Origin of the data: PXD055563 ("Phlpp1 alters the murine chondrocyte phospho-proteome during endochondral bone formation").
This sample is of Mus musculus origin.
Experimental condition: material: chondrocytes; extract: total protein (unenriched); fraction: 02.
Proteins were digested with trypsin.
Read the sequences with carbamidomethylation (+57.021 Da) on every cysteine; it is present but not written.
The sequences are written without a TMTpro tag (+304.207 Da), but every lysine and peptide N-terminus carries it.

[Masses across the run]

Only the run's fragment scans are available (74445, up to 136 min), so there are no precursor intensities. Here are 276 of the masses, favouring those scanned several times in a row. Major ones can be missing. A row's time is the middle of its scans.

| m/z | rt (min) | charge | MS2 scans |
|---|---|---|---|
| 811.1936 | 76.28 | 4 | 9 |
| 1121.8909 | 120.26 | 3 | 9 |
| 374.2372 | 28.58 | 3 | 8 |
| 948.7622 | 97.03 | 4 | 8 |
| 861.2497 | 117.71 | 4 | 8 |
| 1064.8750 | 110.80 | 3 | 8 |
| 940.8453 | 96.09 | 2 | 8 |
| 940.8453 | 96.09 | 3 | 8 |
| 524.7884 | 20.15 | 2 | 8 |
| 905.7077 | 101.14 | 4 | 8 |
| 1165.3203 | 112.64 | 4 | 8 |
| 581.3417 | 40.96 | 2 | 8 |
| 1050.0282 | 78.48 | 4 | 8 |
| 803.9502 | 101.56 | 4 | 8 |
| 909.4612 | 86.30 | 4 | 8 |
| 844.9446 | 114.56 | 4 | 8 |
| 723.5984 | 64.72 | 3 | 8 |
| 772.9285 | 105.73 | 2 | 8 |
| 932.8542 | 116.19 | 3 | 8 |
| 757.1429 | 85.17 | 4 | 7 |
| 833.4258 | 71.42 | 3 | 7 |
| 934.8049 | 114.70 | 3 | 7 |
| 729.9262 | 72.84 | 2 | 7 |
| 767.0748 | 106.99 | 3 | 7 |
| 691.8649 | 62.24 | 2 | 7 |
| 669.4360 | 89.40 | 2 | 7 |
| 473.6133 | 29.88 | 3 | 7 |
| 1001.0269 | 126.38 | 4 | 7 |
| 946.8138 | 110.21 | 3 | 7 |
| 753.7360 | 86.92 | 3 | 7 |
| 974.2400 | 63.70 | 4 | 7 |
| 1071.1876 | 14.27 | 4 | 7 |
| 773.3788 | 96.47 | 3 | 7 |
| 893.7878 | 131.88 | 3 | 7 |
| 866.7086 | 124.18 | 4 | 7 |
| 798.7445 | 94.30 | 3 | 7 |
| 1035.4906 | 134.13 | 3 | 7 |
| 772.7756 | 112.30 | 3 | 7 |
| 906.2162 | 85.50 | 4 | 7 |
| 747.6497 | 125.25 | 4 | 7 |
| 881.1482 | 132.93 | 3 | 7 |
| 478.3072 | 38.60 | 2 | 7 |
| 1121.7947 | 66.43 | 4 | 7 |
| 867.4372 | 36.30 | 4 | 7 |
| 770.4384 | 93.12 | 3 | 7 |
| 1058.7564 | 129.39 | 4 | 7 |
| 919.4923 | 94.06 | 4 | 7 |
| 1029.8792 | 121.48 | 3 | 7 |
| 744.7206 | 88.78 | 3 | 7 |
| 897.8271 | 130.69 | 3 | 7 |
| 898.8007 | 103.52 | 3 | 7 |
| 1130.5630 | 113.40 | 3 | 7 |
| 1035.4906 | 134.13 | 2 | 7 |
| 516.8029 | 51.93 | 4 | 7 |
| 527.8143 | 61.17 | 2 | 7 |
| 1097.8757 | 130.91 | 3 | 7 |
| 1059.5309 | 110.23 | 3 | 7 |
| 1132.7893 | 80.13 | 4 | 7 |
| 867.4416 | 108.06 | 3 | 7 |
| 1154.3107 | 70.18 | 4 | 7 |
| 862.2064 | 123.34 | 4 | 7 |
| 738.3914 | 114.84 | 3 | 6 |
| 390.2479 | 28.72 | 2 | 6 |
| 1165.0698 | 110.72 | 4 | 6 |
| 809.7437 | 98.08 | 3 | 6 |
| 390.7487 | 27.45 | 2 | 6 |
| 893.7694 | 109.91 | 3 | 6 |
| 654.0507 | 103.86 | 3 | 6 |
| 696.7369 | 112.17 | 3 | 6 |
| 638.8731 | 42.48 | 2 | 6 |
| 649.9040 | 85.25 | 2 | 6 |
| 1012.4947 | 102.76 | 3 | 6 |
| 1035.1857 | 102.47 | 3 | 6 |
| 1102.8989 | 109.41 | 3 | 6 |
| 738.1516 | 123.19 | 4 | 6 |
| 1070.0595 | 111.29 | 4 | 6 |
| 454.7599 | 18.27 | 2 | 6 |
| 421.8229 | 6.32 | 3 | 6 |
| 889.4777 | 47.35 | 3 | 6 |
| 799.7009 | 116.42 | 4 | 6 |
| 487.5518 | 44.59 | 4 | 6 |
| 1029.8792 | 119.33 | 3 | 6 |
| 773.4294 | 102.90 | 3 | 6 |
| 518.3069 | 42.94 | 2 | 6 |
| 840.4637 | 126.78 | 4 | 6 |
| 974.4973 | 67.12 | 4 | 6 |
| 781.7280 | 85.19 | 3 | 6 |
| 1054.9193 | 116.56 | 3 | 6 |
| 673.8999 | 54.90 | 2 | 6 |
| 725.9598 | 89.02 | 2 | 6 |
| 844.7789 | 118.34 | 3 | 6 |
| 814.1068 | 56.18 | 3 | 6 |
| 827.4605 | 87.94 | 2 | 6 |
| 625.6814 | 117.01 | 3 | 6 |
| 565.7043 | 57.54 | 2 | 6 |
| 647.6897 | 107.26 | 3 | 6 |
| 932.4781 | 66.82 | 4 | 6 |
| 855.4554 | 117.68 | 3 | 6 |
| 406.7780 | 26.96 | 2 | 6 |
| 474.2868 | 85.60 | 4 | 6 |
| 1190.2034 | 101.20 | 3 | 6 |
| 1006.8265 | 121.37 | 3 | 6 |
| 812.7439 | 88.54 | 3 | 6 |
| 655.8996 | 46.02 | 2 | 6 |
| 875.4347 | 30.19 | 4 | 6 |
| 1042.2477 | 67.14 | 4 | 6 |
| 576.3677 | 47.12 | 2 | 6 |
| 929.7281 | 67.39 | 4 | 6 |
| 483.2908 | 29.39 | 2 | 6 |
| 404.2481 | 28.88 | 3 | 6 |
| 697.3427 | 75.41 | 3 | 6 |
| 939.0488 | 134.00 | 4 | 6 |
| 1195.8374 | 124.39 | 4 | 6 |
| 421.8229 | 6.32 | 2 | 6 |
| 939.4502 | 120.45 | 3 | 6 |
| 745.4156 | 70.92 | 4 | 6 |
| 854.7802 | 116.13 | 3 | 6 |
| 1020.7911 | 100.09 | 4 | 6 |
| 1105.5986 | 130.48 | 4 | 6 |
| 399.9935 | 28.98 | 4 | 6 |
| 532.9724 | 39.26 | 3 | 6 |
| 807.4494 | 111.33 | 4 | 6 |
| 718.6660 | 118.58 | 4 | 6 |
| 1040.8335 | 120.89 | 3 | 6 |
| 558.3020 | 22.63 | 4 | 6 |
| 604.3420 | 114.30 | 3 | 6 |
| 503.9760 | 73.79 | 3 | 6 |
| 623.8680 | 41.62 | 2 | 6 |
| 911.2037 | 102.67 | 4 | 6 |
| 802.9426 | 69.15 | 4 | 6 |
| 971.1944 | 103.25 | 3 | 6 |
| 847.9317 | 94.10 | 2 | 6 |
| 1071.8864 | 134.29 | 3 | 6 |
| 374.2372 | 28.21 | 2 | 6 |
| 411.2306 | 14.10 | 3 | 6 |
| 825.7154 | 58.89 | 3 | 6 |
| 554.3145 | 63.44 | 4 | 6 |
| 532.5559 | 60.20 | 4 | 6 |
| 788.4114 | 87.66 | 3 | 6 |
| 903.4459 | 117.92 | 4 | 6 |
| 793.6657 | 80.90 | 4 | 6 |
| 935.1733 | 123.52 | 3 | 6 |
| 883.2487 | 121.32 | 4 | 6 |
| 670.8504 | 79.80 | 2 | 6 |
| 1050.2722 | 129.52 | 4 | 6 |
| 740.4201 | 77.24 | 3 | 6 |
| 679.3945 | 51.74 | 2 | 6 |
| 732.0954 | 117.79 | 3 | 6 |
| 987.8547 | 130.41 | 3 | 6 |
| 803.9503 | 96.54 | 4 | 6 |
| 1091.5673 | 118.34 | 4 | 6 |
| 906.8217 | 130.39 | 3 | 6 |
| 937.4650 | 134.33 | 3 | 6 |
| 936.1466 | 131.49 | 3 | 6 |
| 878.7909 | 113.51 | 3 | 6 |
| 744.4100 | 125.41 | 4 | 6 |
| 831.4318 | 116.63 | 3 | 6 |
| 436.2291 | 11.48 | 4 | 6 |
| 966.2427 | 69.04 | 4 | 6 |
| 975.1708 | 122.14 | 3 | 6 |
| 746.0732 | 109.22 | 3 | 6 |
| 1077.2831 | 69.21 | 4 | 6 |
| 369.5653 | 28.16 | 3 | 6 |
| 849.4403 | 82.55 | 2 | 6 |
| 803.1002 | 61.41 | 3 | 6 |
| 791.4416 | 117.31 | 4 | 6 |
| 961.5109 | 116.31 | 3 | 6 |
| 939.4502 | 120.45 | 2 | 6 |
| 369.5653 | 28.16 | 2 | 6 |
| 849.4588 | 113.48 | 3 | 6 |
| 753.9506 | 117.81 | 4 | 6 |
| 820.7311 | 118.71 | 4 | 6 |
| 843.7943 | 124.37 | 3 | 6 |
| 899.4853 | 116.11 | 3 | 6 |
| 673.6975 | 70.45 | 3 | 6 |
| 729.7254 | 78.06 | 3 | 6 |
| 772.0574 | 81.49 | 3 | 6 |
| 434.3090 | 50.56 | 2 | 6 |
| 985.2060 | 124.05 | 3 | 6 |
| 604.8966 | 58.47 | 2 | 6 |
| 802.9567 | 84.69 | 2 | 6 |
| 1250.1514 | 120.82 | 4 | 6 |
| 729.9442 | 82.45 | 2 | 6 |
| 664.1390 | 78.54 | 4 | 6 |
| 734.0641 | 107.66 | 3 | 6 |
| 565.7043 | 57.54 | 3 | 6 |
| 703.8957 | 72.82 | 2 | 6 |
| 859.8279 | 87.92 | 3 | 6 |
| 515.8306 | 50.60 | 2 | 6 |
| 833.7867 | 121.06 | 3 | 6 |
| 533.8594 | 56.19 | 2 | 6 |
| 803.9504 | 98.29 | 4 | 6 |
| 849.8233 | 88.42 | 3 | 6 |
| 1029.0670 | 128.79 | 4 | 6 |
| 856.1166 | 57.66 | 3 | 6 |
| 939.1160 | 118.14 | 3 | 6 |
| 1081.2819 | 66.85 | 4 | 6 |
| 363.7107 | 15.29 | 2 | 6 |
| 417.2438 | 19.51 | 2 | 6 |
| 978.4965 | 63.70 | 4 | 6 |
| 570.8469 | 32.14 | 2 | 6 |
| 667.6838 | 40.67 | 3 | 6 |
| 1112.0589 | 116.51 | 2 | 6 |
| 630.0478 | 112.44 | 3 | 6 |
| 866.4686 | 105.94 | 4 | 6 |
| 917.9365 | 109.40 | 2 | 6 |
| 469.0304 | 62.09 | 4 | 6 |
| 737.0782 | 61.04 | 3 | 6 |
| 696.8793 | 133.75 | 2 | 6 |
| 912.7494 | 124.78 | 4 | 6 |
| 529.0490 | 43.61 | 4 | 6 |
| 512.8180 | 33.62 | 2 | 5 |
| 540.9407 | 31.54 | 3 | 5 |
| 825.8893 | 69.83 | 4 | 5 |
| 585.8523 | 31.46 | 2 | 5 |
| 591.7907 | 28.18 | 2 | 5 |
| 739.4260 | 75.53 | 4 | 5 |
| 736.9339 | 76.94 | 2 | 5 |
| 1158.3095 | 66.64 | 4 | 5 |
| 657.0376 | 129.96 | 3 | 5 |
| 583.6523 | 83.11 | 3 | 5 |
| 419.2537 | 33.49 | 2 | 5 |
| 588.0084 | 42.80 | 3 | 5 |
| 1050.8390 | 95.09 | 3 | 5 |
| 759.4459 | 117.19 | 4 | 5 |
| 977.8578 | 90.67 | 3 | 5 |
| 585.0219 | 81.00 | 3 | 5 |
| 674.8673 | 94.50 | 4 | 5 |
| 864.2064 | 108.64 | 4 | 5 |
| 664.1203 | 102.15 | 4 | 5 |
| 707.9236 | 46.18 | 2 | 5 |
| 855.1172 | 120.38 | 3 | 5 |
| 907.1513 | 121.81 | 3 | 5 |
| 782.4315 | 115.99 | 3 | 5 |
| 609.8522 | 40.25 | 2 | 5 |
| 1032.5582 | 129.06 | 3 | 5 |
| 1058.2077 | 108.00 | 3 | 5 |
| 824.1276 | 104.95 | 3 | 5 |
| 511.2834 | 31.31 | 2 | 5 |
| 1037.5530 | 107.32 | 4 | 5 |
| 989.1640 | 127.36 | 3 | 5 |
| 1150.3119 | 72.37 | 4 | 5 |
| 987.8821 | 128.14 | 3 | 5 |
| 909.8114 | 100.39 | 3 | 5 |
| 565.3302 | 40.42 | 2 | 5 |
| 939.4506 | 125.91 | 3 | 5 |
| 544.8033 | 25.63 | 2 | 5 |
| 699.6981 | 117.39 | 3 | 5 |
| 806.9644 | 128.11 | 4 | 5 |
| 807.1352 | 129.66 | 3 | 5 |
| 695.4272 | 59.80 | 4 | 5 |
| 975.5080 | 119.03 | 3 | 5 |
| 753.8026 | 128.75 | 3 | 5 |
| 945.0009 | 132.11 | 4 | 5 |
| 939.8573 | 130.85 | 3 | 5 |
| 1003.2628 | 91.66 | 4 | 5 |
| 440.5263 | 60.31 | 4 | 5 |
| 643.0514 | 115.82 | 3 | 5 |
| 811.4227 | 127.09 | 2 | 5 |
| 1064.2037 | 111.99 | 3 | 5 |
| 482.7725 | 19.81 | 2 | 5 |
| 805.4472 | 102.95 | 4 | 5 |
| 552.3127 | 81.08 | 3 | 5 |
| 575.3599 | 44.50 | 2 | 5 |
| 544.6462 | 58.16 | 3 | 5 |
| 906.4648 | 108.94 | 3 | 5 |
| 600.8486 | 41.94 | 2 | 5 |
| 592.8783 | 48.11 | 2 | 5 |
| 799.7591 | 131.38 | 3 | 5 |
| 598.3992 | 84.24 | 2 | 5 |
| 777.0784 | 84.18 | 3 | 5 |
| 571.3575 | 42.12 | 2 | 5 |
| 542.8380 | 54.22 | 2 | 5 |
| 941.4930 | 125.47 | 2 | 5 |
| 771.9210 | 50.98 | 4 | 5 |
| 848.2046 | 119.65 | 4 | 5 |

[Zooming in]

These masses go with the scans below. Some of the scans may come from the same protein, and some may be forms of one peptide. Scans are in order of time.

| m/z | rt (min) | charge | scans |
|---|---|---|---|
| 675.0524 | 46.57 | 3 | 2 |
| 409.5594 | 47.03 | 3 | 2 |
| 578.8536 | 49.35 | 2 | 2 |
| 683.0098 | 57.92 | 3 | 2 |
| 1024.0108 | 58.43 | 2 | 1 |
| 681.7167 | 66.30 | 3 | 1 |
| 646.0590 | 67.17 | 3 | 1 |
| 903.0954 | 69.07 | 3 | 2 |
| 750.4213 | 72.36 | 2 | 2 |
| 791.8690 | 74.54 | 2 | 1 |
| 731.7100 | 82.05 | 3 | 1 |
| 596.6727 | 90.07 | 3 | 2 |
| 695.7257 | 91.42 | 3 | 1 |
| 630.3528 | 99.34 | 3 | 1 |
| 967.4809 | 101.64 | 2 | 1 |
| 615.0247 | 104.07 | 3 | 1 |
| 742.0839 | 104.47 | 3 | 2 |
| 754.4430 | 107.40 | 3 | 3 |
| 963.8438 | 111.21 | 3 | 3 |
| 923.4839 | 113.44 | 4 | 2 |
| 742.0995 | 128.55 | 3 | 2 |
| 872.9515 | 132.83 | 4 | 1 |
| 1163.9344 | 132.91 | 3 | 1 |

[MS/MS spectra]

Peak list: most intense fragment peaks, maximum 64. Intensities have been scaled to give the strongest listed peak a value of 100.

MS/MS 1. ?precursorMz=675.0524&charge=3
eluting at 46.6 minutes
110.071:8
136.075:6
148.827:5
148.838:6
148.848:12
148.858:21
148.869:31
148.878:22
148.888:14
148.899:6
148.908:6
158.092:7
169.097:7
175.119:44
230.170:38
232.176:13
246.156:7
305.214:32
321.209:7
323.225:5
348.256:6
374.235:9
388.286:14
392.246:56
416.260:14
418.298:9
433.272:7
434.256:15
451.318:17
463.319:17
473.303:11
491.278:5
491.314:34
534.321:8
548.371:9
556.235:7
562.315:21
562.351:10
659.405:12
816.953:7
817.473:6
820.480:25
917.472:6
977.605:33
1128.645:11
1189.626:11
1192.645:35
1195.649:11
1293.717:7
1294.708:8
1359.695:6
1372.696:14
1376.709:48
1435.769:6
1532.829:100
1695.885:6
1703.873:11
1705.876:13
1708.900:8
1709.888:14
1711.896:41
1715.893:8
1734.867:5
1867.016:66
Leading candidate: SVPAASGGDKEAVAR - confident, 99%
Protein: Neurabin-2 (Ppp1r9b, Q6R891)
Labelled peaks: 1532.829 is y13, 392.246 is b1, 175.119 is y1, 491.314 is b2, 977.605 is y6, 305.214 is whole tag, 463.319 is a2, 416.260 is y4, 659.405 is b4, 473.303 is b2-H2O, 1293.717 is y10, 158.092 is y1-NH3, 246.156 is y2, 1435.769 is y12, 817.473 is b6

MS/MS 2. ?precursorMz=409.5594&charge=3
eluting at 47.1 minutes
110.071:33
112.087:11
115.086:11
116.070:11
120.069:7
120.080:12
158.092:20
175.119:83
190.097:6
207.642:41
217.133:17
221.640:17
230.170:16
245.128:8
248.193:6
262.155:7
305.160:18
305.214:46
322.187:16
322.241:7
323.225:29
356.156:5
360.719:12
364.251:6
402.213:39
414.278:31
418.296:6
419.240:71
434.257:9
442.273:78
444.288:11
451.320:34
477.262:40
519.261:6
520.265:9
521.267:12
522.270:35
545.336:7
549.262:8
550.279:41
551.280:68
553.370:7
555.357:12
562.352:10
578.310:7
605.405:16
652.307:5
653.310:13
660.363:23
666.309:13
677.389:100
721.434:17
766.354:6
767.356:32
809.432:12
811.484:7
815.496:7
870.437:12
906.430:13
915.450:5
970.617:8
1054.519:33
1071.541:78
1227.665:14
Leading candidate: RTDMPFR - confident, 99%
Protein: Alpha-N-acetylgalactosaminidase (Naga, Q9QWR8)
Labelled peaks: 677.389 is b3, 175.119 is y1, 419.240 is y3, 305.214 is whole tag, 550.279 is y4, 402.213 is y3-NH3, 660.363 is b3-NH3, 158.092 is y1-NH3, 305.160 is y2-NH3, 322.187 is y2, 120.080 is Imm-F, 112.087 is Imm-R-NH3, 545.336 is b2-NH3, 766.354 is y6

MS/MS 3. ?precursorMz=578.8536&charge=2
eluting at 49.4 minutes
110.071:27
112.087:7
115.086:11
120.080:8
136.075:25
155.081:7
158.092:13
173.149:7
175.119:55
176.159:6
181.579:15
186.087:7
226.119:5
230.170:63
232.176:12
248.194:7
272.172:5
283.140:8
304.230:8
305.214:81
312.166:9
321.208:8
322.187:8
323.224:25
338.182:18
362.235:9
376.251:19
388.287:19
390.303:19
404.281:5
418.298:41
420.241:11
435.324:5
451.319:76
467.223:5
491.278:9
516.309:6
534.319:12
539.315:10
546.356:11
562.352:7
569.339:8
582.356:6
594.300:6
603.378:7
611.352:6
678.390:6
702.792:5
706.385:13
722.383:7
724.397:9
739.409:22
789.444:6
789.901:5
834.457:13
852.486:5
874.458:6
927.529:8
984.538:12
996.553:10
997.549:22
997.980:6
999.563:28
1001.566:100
Leading candidate: not identified

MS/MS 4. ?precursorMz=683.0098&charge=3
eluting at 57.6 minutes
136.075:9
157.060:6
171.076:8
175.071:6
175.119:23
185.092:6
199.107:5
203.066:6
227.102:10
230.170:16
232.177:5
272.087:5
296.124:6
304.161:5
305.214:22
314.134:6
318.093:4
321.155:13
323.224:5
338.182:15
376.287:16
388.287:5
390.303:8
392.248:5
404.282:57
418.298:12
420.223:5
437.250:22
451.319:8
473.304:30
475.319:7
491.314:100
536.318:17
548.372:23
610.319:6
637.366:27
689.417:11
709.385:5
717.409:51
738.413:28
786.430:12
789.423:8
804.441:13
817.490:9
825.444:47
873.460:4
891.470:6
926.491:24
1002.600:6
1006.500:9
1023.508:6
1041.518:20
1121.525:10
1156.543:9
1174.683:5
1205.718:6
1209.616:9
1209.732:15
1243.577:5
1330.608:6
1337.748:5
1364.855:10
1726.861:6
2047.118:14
Leading candidate: VSPESSDDTSTTVVYR - confident, 99%
Protein: Isoform 2 of Glutaminase kidney isoform, mitochondrial (Gls, D3Z7P3-2)
Labelled peaks: 491.314 is b2, 404.282 is b1, 717.409 is b4, 825.444 is y7, 473.304 is b2-H2O, 738.413 is y6, 637.366 is y5, 926.491 is y8, 175.119 is y1, 437.250 is y3, 305.214 is whole tag, 1041.518 is y9, 536.318 is y4, 376.287 is a1, 338.182 is y2, 804.441 is b5, 321.155 is y2-NH3, 786.430 is b5-H2O, 689.417 is a4, 227.102 is int PE, 1121.525 is b8, 136.075 is Imm-Y, 1006.500 is b7, 1156.543 is y10, 296.124 is int SPE-H2O, 203.066 is int SD, 1330.608 is y12, 175.071 is int SS, 185.092 is int SP, 891.470 is b6, 157.060 is int SS-H2O, 314.134 is int SPE, 1023.508 is y9-H2O, 199.107 is int PE-CO, 420.223 is y3-NH3, 1243.577 is y11, 318.093 is int SDD, 873.460 is b6-H2O

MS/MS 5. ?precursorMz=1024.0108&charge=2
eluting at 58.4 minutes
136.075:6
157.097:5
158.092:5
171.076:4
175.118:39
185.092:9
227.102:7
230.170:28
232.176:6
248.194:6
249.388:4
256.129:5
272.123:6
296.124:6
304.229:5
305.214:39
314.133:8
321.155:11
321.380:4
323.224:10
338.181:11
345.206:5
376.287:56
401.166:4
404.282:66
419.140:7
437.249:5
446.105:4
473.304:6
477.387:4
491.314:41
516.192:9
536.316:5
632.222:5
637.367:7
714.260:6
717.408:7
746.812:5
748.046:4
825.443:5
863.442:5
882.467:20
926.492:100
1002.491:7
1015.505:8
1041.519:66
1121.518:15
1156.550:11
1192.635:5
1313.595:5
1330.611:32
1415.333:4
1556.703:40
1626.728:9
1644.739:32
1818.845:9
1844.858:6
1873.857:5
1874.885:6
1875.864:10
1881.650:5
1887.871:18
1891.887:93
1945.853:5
Same neutral mass as scan 4, in a different charge state. Recurring here: that scan's y3, y4, y5, y7, y8, y9, y10 and y12.
Leading candidate: VSPESSDDTSTTVVYR - confident, 99%
Protein: Isoform 2 of Glutaminase kidney isoform, mitochondrial (Gls, D3Z7P3-2)
Labelled peaks: 926.492 is y8, 404.282 is b1, 1041.519 is y9, 376.287 is a1, 491.314 is b2, 1556.703 is y14, 175.118 is y1, 305.214 is whole tag, 1330.611 is y12, 1121.518 is b8, 321.155 is y2-NH3, 1156.550 is y10, 338.181 is y2, 516.192 is int PESSD, 185.092 is int SP, 314.133 is int SPE, 1015.505 is parent-NH3²⁺, 227.102 is int PE, 637.367 is y5, 717.408 is b4, 419.140 is int ESSD, 296.124 is int SPE-H2O, 473.304 is b2-H2O, 136.075 is Imm-Y, 437.249 is y3, 536.316 is y4, 157.097 is int SP-CO, 825.443 is y7, 158.092 is y1-NH3, 401.166 is int SPES

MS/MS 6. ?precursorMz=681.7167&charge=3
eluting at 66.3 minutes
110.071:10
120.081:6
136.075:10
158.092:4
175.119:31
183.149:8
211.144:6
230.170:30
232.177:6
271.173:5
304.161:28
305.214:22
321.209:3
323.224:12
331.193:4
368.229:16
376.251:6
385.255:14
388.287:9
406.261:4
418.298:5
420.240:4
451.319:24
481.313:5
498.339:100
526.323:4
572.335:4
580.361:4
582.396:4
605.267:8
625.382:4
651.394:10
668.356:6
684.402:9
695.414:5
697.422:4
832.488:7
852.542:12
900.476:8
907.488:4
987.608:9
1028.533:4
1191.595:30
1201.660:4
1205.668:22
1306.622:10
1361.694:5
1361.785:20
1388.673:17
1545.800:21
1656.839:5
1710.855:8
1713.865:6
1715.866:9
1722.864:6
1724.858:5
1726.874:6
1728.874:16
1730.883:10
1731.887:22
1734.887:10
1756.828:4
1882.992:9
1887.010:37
Leading candidate: KDYQSEADLPIR - confident, 99%
Protein: Zinc finger protein 638 (Znf638, Q61464)
Labelled peaks: 498.339 is y4, 175.119 is y1, 1191.595 is y10, 305.214 is whole tag, 1545.800 is b8, 368.229 is y3-NH3, 385.255 is y3, 852.542 is b2, 136.075 is Imm-Y, 1306.622 is y11, 684.402 is y6, 987.608 is a3, 900.476 is y8, 481.313 is y4-NH3, 271.173 is y2-NH3, 1028.533 is y9, 572.335 is b4²⁺, 158.092 is y1-NH3

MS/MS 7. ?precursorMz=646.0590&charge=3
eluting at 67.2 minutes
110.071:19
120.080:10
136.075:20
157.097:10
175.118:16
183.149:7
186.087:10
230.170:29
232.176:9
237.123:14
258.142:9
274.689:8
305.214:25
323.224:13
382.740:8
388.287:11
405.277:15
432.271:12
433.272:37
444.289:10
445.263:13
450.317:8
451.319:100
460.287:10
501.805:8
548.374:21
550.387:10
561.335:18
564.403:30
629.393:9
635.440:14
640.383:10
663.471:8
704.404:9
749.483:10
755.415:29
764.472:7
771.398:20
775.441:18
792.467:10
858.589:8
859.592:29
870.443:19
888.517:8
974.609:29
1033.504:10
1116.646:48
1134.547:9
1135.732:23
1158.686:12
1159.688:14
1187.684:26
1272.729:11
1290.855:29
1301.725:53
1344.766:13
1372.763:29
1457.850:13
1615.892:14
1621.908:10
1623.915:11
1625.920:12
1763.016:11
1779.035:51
Leading candidate: RPYAPINANAIK - confident, 99%
Protein: Metastasis-associated protein MTA2 (Mta2, Q9R190)
Labelled peaks: 451.319 is y1, 1301.725 is b9, 1116.646 is b7, 564.403 is y2, 1372.763 is b10, 1187.684 is b8, 305.214 is whole tag, 136.075 is Imm-Y, 775.441 is b4-NH3, 1159.688 is a8, 635.440 is y3, 445.263 is b5²⁺, 1344.766 is a10, 749.483 is y4, 640.383 is parent-NH3³⁺, 792.467 is b4, 704.404 is b3-NH3, 501.805 is b6²⁺, 764.472 is a4

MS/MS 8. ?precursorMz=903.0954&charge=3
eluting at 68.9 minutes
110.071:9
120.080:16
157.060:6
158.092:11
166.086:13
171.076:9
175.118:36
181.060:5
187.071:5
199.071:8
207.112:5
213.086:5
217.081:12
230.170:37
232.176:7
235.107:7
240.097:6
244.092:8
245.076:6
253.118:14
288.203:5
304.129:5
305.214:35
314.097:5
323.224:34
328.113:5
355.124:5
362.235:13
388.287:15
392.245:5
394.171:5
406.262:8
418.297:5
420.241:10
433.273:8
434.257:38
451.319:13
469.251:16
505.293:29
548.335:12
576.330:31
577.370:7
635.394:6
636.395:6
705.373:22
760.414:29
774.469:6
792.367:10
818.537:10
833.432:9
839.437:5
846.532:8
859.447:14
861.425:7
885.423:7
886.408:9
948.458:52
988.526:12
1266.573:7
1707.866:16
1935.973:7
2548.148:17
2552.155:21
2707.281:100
Leading candidate: EAAEQDPDKDIDESESSSF - confident, 99%
Protein: Crooked neck-like protein 1 (Crnkl1, P63154)
Labelled peaks: 2707.281 is parent, 948.458 is b6, 434.257 is b1, 305.214 is whole tag, 576.330 is b3, 505.293 is b2, 760.414 is int DPDK, 705.373 is b4, 120.080 is Imm-F, 1707.866 is b10, 253.118 is y2, 166.086 is y1, 988.526 is int PDKDID, 548.335 is a3, 833.432 is b5, 406.262 is a1, 235.107 is y2-H2O, 1935.973 is b12, 328.113 is int DPD

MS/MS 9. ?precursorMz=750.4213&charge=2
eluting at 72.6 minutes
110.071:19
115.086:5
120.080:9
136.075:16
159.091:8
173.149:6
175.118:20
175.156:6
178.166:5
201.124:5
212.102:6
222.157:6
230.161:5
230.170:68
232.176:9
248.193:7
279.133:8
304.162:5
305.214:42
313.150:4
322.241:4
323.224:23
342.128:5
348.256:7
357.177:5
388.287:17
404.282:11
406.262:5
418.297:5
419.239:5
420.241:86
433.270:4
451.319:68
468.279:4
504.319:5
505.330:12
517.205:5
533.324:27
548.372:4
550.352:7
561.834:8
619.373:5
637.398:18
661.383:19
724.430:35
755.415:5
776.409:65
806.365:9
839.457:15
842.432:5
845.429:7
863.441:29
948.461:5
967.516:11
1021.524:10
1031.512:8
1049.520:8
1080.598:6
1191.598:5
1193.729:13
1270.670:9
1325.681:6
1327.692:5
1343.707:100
Leading candidate: DIQDSWK - confident, 99%
Protein: Alpha-N-acetylgalactosaminidase (Naga, Q9QWR8)
Labelled peaks: 420.241 is b1, 451.319 is y1, 776.409 is b4, 305.214 is whole tag, 724.430 is y3, 863.441 is b5, 533.324 is b2, 661.383 is b3, 637.398 is y2, 839.457 is y4, 505.330 is a2, 967.516 is y5, 1021.524 is a6, 159.091 is Imm-W, 1031.512 is b6-H2O, 1049.520 is b6, 845.429 is b5-H2O, 1080.598 is y6, 357.177 is int IQD, 517.205 is int QDSW

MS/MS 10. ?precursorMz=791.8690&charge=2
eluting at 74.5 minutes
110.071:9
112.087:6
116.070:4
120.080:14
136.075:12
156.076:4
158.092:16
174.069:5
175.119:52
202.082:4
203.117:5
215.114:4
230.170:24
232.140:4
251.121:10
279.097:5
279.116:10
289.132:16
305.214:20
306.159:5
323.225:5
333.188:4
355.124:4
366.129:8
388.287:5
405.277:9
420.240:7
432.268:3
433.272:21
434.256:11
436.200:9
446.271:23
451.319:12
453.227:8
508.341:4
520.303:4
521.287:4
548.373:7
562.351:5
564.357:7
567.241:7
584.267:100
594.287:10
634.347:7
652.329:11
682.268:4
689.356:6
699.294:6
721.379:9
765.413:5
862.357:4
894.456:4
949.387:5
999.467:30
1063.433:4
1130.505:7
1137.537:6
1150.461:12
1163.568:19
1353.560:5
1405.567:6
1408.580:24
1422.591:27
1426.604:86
Leading candidate: QSNSYDMFMR - confident, 99%
Protein: Aspartate--tRNA ligase, cytoplasmic (Dars1, Q922B2)
Labelled peaks: 584.267 is y4, 175.119 is y1, 999.467 is b6, 433.272 is b1, 305.214 is whole tag, 158.092 is y1-NH3, 289.132 is y2-NH3, 120.080 is Imm-F, 136.075 is Imm-Y, 1150.461 is y9, 251.121 is int MF-CO, 279.116 is int MF, 405.277 is a1, 436.200 is y3-NH3, 721.379 is b4, 453.227 is y3, 366.129 is int SYD, 1130.505 is b7, 567.241 is y4-NH3, 634.347 is b3, 699.294 is y5, 112.087 is Imm-R-NH3, 279.097 is int YD, 306.159 is y2, 949.387 is y7, 520.303 is b2, 1063.433 is y8, 202.082 is int SN, 862.357 is y6, 682.268 is y5-NH3

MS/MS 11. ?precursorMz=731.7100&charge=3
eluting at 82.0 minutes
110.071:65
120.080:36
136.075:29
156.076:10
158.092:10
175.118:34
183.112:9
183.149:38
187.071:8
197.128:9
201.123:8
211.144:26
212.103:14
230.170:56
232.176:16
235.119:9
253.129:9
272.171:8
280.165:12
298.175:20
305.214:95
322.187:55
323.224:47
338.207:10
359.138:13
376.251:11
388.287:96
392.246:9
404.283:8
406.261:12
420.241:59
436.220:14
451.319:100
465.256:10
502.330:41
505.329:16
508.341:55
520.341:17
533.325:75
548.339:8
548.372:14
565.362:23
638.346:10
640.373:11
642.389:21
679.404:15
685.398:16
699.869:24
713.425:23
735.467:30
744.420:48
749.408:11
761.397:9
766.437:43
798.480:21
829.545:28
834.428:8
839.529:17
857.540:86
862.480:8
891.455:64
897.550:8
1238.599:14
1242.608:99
Leading candidate: DIPNM(+15.99)FM(+15.99)DSAGGLGK - confident, 99%
Protein: Erlin-2 (Erlin2, Q8BFZ9)
Labelled peaks: 451.319 is y1, 305.214 is whole tag, 533.325 is b2, 891.455 is b5, 420.241 is b1, 508.341 is y2, 744.420 is b4, 120.080 is Imm-F, 735.467 is y5, 505.329 is a2, 359.138 is int PNM(+15.99), 392.246 is a1

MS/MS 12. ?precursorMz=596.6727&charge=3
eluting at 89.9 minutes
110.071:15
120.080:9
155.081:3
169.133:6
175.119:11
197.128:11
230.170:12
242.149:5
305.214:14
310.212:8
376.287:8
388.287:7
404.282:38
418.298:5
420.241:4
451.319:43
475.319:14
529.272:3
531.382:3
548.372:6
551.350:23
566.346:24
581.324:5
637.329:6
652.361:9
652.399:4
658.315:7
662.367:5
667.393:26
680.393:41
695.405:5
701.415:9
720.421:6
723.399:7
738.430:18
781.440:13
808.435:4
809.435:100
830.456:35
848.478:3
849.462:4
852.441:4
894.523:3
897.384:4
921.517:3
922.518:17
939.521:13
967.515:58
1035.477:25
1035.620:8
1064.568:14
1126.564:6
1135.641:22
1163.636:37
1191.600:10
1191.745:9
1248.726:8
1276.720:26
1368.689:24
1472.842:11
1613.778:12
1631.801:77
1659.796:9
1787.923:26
Leading candidate: VFEELQATDK - confident, 99%
Protein: Nuclear pore complex protein Nup107 (Nup107, Q8BH74)
Labelled peaks: 809.435 is b4, 451.319 is y1, 680.393 is b3, 404.282 is b1, 667.393 is y3, 566.346 is y2, 551.350 is b2, 738.430 is y4, 922.518 is b5, 305.214 is whole tag, 781.440 is a4, 120.080 is Imm-F, 376.287 is a1, 720.421 is y4-H2O, 652.399 is a3, 849.462 is y5-NH3, 848.478 is y5-H2O, 894.523 is a5

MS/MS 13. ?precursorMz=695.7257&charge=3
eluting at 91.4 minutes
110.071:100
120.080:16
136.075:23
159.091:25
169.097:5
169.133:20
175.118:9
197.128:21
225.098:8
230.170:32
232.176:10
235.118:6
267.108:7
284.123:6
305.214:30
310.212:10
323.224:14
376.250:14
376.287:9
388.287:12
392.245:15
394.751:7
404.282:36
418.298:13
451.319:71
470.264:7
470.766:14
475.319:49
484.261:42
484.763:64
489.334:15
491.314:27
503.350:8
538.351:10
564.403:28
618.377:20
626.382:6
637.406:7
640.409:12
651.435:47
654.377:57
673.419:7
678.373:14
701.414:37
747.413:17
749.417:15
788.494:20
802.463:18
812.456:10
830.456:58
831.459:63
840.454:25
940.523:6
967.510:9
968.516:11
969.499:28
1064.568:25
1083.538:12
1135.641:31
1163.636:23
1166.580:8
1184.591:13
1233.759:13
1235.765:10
Leading candidate: SVYWENTLHSLK - confident, 99%
Protein: Nuclear pore complex protein Nup107 (Nup107, Q8BH74)
Labelled peaks: 110.071 is Imm-H, 451.319 is y1, 654.377 is b3, 651.435 is y3, 305.214 is whole tag, 564.403 is y2, 969.499 is b5, 491.314 is b2, 159.091 is Imm-W, 840.454 is b4, 136.075 is Imm-Y, 788.494 is y4, 392.245 is b1, 1184.591 is b7, 1083.538 is b6, 812.456 is a4, 1166.580 is b7-H2O, 394.751 is y4²⁺, 626.382 is a3

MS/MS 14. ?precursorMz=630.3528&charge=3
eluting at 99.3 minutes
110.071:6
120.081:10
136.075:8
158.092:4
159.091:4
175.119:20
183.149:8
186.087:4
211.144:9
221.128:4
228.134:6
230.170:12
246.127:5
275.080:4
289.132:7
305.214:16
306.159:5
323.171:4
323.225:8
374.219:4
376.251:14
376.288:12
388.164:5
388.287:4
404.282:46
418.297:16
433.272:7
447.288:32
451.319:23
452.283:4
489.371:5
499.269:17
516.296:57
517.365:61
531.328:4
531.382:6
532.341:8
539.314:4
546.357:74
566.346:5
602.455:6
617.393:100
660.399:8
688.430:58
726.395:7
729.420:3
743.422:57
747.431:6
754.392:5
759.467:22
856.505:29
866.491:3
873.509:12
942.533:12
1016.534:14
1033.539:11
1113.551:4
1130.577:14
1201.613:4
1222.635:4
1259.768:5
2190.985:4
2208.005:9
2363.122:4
Leading candidate: AAVAAANCINIPLMR - confident, 99%
Protein: Sideroflexin-3 (Sfxn3, Q91V61) (or a close relative)
Labelled peaks: 617.393 is b4, 546.357 is b3, 688.430 is b5, 516.296 is y4, 743.422 is y6, 447.288 is b2, 856.505 is y7, 759.467 is b6, 175.119 is y1, 499.269 is y4-NH3, 305.214 is whole tag, 1016.534 is y8, 376.251 is b1, 1130.577 is y9, 873.509 is b7, 1033.539 is b8, 211.144 is int IP, 183.149 is int IP-CO, 289.132 is y2-NH3, 726.395 is y6-NH3, 228.134 is int IN, 306.159 is y2, 388.164 is int NCI, 275.080 is int NC, 186.087 is int AN, 1201.613 is y10, 158.092 is y1-NH3, 1113.551 is y9-NH3

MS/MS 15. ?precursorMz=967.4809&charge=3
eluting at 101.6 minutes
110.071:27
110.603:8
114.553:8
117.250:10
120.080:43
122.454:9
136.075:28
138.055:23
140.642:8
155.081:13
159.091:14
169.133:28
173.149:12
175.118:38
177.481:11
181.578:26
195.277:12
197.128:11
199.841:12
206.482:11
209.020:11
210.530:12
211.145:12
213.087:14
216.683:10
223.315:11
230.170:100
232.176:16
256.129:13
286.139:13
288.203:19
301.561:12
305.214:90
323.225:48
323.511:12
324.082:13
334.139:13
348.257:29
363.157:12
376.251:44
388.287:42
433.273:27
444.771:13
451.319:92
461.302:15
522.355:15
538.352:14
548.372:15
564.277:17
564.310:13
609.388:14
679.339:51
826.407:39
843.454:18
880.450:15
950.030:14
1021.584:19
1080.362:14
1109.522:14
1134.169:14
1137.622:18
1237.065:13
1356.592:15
Leading candidate: QMDFPGESSSQSFFPVESGTK - probable, 90%
Protein: Zinc finger protein 638 (Znf638, Q61464)
Labelled peaks: 451.319 is y1, 305.214 is whole tag, 679.339 is b3, 120.080 is Imm-F, 826.407 is b4, 433.273 is b1, 1021.584 is y7, 1109.522 is b7, 609.388 is y3, 564.310 is b2

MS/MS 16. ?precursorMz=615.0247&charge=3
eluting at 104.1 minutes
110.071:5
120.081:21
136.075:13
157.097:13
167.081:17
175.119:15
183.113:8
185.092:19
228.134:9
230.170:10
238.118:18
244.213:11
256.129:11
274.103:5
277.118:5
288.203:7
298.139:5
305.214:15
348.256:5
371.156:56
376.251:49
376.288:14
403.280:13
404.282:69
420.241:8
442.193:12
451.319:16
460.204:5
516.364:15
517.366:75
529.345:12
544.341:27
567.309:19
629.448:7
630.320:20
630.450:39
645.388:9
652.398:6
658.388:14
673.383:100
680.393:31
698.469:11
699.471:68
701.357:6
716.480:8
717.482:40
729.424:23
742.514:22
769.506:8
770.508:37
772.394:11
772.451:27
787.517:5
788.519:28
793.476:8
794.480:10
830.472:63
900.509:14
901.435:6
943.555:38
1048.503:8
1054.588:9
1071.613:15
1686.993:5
Leading candidate: APAEVQITAEQLLR - confident, 99%
Protein: Crooked neck-like protein 1 (Crnkl1, P63154)
Labelled peaks: 673.383 is b4, 830.472 is y7, 376.251 is b1, 943.555 is y8, 544.341 is b3, 772.451 is b5, 729.424 is y6, 1071.613 is y9, 175.119 is y1, 305.214 is whole tag, 900.509 is b6, 658.388 is y5, 529.345 is y4, 645.388 is a4, 1054.588 is y9-NH3, 288.203 is y2, 348.256 is a1, 298.139 is int PAE

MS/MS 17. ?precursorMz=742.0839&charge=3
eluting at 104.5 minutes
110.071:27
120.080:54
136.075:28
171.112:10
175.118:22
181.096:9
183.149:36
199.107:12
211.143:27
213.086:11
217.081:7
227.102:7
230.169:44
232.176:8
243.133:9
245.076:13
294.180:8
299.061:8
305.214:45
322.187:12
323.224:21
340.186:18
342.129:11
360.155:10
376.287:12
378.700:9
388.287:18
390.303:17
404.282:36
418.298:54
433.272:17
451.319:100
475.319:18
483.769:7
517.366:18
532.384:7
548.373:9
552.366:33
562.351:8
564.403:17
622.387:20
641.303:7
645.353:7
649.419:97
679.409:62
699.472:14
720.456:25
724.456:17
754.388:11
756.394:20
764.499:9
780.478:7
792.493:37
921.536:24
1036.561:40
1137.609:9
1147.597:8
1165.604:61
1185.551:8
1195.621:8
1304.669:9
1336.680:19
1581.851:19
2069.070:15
Leading candidate: LGFGLEDEPLEAPTK - confident, 99%
Protein: Erlin-2 (Erlin2, Q8BFZ9)
Labelled peaks: 451.319 is y1, 649.419 is y3, 679.409 is b4, 1165.604 is b8, 418.298 is b1, 120.080 is Imm-F, 305.214 is whole tag, 1036.561 is b7, 792.493 is b5, 183.149 is int PL-CO, 552.366 is y2, 211.143 is int PL, 720.456 is y4, 921.536 is b6, 622.387 is b3, 475.319 is b2, 340.186 is int EPL, 390.303 is a1, 245.076 is int ED, 199.107 is int PT, 342.129 is int DEP, 171.112 is int GL, 243.133 is int LE, 764.499 is a5, 181.096 is int PT-H2O, 1137.609 is a8, 1147.597 is b8-H2O, 217.081 is int ED-CO, 227.102 is int EP

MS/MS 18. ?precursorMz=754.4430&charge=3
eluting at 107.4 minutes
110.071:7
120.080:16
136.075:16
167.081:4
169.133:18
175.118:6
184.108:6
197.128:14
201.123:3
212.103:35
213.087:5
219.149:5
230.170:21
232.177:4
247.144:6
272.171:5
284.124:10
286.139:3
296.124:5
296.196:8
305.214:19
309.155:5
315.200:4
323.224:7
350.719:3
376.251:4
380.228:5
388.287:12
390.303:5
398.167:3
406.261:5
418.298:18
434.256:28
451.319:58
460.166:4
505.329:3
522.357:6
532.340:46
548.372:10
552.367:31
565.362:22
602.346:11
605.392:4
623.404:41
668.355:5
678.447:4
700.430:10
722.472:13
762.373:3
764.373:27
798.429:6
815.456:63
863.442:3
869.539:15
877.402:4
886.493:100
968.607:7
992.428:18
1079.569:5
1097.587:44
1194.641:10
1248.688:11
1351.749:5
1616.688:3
Leading candidate: LNPADAPNPVVFVATK - confident, 99%
Protein: Metastasis-associated protein MTA2 (Mta2, Q9R190)
Labelled peaks: 886.493 is b6, 815.456 is b5, 451.319 is y1, 532.340 is b2, 1097.587 is b8, 623.404 is y3, 212.103 is int NP, 552.367 is y2, 305.214 is whole tag, 169.133 is int PV-CO, 418.298 is b1, 120.080 is Imm-F, 869.539 is y5, 197.128 is int PV, 722.472 is y4, 1194.641 is b9, 284.124 is int PAD, 700.430 is b4, 296.196 is int PVV, 968.607 is y6, 184.108 is int NP-CO, 247.144 is int VF, 798.429 is b5-NH3, 1079.569 is b8-H2O, 390.303 is a1, 219.149 is int VF-CO, 309.155 is int PNP, 605.392 is y3-H2O, 398.167 is int NPAD

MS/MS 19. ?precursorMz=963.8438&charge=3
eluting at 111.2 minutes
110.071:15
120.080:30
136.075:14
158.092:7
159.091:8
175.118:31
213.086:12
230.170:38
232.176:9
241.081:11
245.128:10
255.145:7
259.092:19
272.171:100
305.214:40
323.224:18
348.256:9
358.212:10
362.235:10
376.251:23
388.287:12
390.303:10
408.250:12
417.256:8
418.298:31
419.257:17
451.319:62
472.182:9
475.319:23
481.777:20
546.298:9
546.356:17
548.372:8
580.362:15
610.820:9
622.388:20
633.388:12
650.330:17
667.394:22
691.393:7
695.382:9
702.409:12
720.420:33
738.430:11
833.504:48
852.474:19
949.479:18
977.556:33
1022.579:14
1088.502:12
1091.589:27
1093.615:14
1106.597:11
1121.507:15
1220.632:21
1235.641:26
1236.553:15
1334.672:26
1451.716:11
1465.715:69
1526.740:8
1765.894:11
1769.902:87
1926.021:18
Leading candidate: IQSSLEEENMFAIAGINASEK - confident, 99%
Protein: Nuclear pore complex protein Nup107 (Nup107, Q8BH74)
Labelled peaks: 1465.715 is b10, 451.319 is y1, 833.504 is b5, 305.214 is whole tag, 720.420 is b4, 418.298 is b1, 120.080 is Imm-F, 1091.589 is b7, 1334.672 is b9, 667.394 is y3, 1220.632 is b8, 852.474 is y5, 546.356 is b2, 580.362 is y2, 1022.579 is y7, 1093.615 is y8, 702.409 is b4-H2O, 633.388 is b3, 738.430 is y4, 390.303 is a1

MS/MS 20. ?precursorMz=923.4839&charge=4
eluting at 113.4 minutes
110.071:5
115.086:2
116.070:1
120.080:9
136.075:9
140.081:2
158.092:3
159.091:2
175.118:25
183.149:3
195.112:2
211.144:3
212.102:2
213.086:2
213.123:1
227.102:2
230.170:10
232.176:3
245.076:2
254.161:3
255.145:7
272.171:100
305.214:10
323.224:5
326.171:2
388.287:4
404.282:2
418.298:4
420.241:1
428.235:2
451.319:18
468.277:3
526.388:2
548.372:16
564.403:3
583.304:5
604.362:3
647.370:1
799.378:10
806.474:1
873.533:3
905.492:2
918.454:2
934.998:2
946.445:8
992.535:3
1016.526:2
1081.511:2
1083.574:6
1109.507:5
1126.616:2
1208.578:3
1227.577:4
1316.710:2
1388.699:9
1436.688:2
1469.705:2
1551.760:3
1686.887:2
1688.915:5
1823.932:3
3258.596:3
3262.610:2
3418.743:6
Leading candidate: YDTDFYVLDKYPLAVRPFYTMPDPR - confident, 99%
Protein: Aspartate--tRNA ligase, cytoplasmic (Dars1, Q922B2)
Labelled peaks: 272.171 is y2, 175.118 is y1, 305.214 is whole tag, 799.378 is b4, 136.075 is Imm-Y, 120.080 is Imm-F, 946.445 is b5, 255.145 is y2-NH3, 583.304 is b2, 1109.507 is b6, 183.149 is int PL-CO, 1208.578 is b7, 158.092 is y1-NH3, 254.161 is y2-H2O, 468.277 is b1, 211.144 is int PL, 992.535 is b19³⁺, 1436.688 is b9, 1016.526 is b11²⁺, 213.086 is int PD, 934.998 is b10²⁺, 1081.511 is a6, 918.454 is a5

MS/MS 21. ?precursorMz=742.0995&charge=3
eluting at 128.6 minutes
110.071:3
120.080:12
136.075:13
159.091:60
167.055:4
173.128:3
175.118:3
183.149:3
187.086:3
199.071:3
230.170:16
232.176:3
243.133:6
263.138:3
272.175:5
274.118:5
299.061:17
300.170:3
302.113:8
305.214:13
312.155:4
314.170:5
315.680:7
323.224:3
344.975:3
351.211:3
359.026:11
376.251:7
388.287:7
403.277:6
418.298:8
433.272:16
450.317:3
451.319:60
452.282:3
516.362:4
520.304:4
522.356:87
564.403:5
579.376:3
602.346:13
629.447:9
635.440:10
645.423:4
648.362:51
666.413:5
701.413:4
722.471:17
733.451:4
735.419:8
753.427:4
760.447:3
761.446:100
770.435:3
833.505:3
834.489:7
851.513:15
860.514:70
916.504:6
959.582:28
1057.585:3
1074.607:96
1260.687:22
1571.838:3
Leading candidate: QSQLVVDWLESIAK - confident, 99%
Protein: Nuclear pore complex protein Nup107 (Nup107, Q8BH74)
Labelled peaks: 761.446 is b4, 1074.607 is b7, 522.356 is y2, 860.514 is b5, 451.319 is y1, 159.091 is Imm-W, 648.362 is b3, 959.582 is b6, 1260.687 is b8, 722.471 is y4, 433.272 is b1, 851.513 is y5, 305.214 is whole tag, 635.440 is y3, 302.113 is int DW, 834.489 is y5-NH3, 243.133 is int LE, 274.118 is int DW-CO, 314.170 is int VVD, 272.175 is int WL-CO, 733.451 is a4, 520.304 is b2, 300.170 is int WL, 1571.838 is b11-H2O, 833.505 is y5-H2O, 1057.585 is b7-NH3

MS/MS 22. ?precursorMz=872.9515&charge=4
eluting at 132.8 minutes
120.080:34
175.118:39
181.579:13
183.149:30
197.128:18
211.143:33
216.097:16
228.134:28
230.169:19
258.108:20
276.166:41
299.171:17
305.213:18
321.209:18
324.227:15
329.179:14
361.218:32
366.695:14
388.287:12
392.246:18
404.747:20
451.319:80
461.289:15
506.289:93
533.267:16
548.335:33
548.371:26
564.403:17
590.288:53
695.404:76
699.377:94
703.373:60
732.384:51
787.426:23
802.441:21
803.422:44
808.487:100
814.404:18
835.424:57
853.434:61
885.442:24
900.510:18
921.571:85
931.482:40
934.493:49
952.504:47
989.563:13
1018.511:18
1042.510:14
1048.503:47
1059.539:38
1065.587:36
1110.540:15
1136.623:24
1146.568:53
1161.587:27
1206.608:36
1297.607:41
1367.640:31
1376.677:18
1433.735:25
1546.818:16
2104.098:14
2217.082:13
Leading candidate: SNPEATNQPVTEQEILNLFQEVIGGDSVR - confident, 99%
Protein: Integrator complex subunit 2 (Ints2, Q80UK8)
Labelled peaks: 506.289 is b2, 703.373 is y7, 1146.568 is b8, 590.288 is y6, 732.384 is b4, 803.422 is b5, 931.482 is y9, 175.118 is y1, 1059.539 is y10, 1206.608 is y11, 120.080 is Imm-F, 361.218 is y3, 228.134 is int IGG, 1433.735 is y13, 802.441 is y8, 1018.511 is b7, 392.246 is b1, 305.213 is whole tag, 1546.818 is y14, 533.267 is y5, 1042.510 is y10-NH3

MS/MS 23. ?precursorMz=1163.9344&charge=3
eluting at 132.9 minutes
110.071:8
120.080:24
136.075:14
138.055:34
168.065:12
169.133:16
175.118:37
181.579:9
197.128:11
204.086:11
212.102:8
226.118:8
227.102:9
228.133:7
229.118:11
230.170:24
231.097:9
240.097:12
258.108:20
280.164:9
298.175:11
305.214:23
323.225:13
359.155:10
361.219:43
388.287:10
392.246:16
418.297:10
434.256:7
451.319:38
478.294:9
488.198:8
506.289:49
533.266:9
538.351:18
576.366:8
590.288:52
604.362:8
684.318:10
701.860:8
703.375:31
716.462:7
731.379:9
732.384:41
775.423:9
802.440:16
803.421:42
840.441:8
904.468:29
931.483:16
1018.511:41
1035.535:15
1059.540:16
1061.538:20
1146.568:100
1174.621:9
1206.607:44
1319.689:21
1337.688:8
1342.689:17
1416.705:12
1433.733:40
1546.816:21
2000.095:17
Leading candidate: SNPEATNQPVTEQEILNLFQEVIGGDSVR as its M+1 isotope - confident, 99%
Protein: Integrator complex subunit 2 (Ints2, Q80UK8)
Labelled peaks: 1146.568 is b8, 590.288 is y6, 506.289 is b2, 1206.607 is y11, 361.219 is y3, 803.421 is b5, 1018.511 is b7, 732.384 is b4, 1433.733 is y13, 175.118 is y1, 703.375 is y7, 904.468 is b6, 120.080 is Imm-F, 305.214 is whole tag, 1319.689 is y12, 1546.816 is y14, 258.108 is int EQ, 1342.689 is b10, 1059.540 is y10, 169.133 is int PV-CO, 392.246 is b1, 931.483 is y9, 802.440 is y8, 240.097 is int EQ-H2O, 1416.705 is y13-NH3, 197.128 is int PV, 229.118 is int EV, 298.175 is int PVT, 359.155 is int TEQ, 684.318 is int PVTEQE, 280.164 is int PVT-H2O, 231.097 is int TE, 533.266 is y5, 227.102 is int PE, 478.294 is a2, 775.423 is a5, 488.198 is int TEQE, 226.118 is int QP, 212.102 is int NP, 228.133 is int LN

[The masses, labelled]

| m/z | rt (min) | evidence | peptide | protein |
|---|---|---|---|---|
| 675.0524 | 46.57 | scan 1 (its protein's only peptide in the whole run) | SVPAASGGDKEAVAR | Ppp1r9b (rests on one peptide) |
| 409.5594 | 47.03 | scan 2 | RTDMPFR | Naga |
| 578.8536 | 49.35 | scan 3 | unlabelled | - |
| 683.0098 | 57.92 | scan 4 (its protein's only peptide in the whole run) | VSPESSDDTSTTVVYR | Gls (rests on one peptide) |
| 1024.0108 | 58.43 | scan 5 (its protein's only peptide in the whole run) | VSPESSDDTSTTVVYR | Gls (rests on one peptide) |
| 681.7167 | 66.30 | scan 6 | KDYQSEADLPIR | Znf638 |
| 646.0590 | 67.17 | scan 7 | RPYAPINANAIK | Mta2 |
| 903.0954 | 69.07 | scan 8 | EAAEQDPDKDIDESESSSF | Crnkl1 |
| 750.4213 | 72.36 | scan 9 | DIQDSWK | Naga |
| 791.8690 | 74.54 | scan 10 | QSNSYDMFMR | Dars1 |
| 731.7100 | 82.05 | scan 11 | DIPNM(+15.99)FM(+15.99)DSAGGLGK | Erlin2 |
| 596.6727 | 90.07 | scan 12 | VFEELQATDK | Nup107 |
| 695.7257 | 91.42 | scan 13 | SVYWENTLHSLK | Nup107 |
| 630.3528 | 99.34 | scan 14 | AAVAAANCINIPLMR | Sfxn3 (or a close relative) |
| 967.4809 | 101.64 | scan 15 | QMDFPGESSSQSFFPVESGTK | Znf638 |
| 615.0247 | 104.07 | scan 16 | APAEVQITAEQLLR | Crnkl1 |
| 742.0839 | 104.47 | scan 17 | LGFGLEDEPLEAPTK | Erlin2 |
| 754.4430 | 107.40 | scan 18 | LNPADAPNPVVFVATK | Mta2 |
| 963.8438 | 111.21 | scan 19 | IQSSLEEENMFAIAGINASEK | Nup107 |
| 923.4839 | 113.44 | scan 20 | YDTDFYVLDKYPLAVRPFYTMPDPR | Dars1 |
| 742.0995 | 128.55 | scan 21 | QSQLVVDWLESIAK | Nup107 |
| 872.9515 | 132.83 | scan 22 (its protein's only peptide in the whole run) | SNPEATNQPVTEQEILNLFQEVIGGDSVR | Ints2 (rests on one peptide) |
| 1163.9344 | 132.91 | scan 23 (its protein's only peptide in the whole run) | SNPEATNQPVTEQEILNLFQEVIGGDSVR as its M+1 isotope | Ints2 (rests on one peptide) |

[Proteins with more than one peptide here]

- Scans 2 and 9: 2 peptides of Alpha-N-acetylgalactosaminidase (Naga, Q9QWR8). These scans cover residues 217-223 and 344-350 of its 415 residues.
- Scans 6 and 15: 2 peptides of Zinc finger protein 638 (Znf638, Q61464). These scans cover residues 271-291 and 369-380 of its 1960 residues.
- Scans 7 and 18: 2 peptides of Metastasis-associated protein MTA2 (Mta2, Q9R190). These scans cover residues 481-492 and 596-611 of its 668 residues.
- Scans 8 and 16: 2 peptides of Crooked neck-like protein 1 (Crnkl1, P63154). These scans cover residues 22-35 and 672-690 of its 690 residues.
- Scans 10 and 20: 2 peptides of Aspartate--tRNA ligase, cytoplasmic (Dars1, Q922B2). These scans cover residues 384-408 and 412-421 of its 501 residues.
- Scans 11 and 17: 2 peptides of Erlin-2 (Erlin2, Q8BFZ9). These scans cover residues 300-314 and 324-338 of its 340 residues.
- Scans 12, 13, 19 and 21: 4 peptides of Nuclear pore complex protein Nup107 (Nup107, Q8BH74). These scans cover residues 231-251, 266-279, 295-306 and 493-502 of its 926 residues.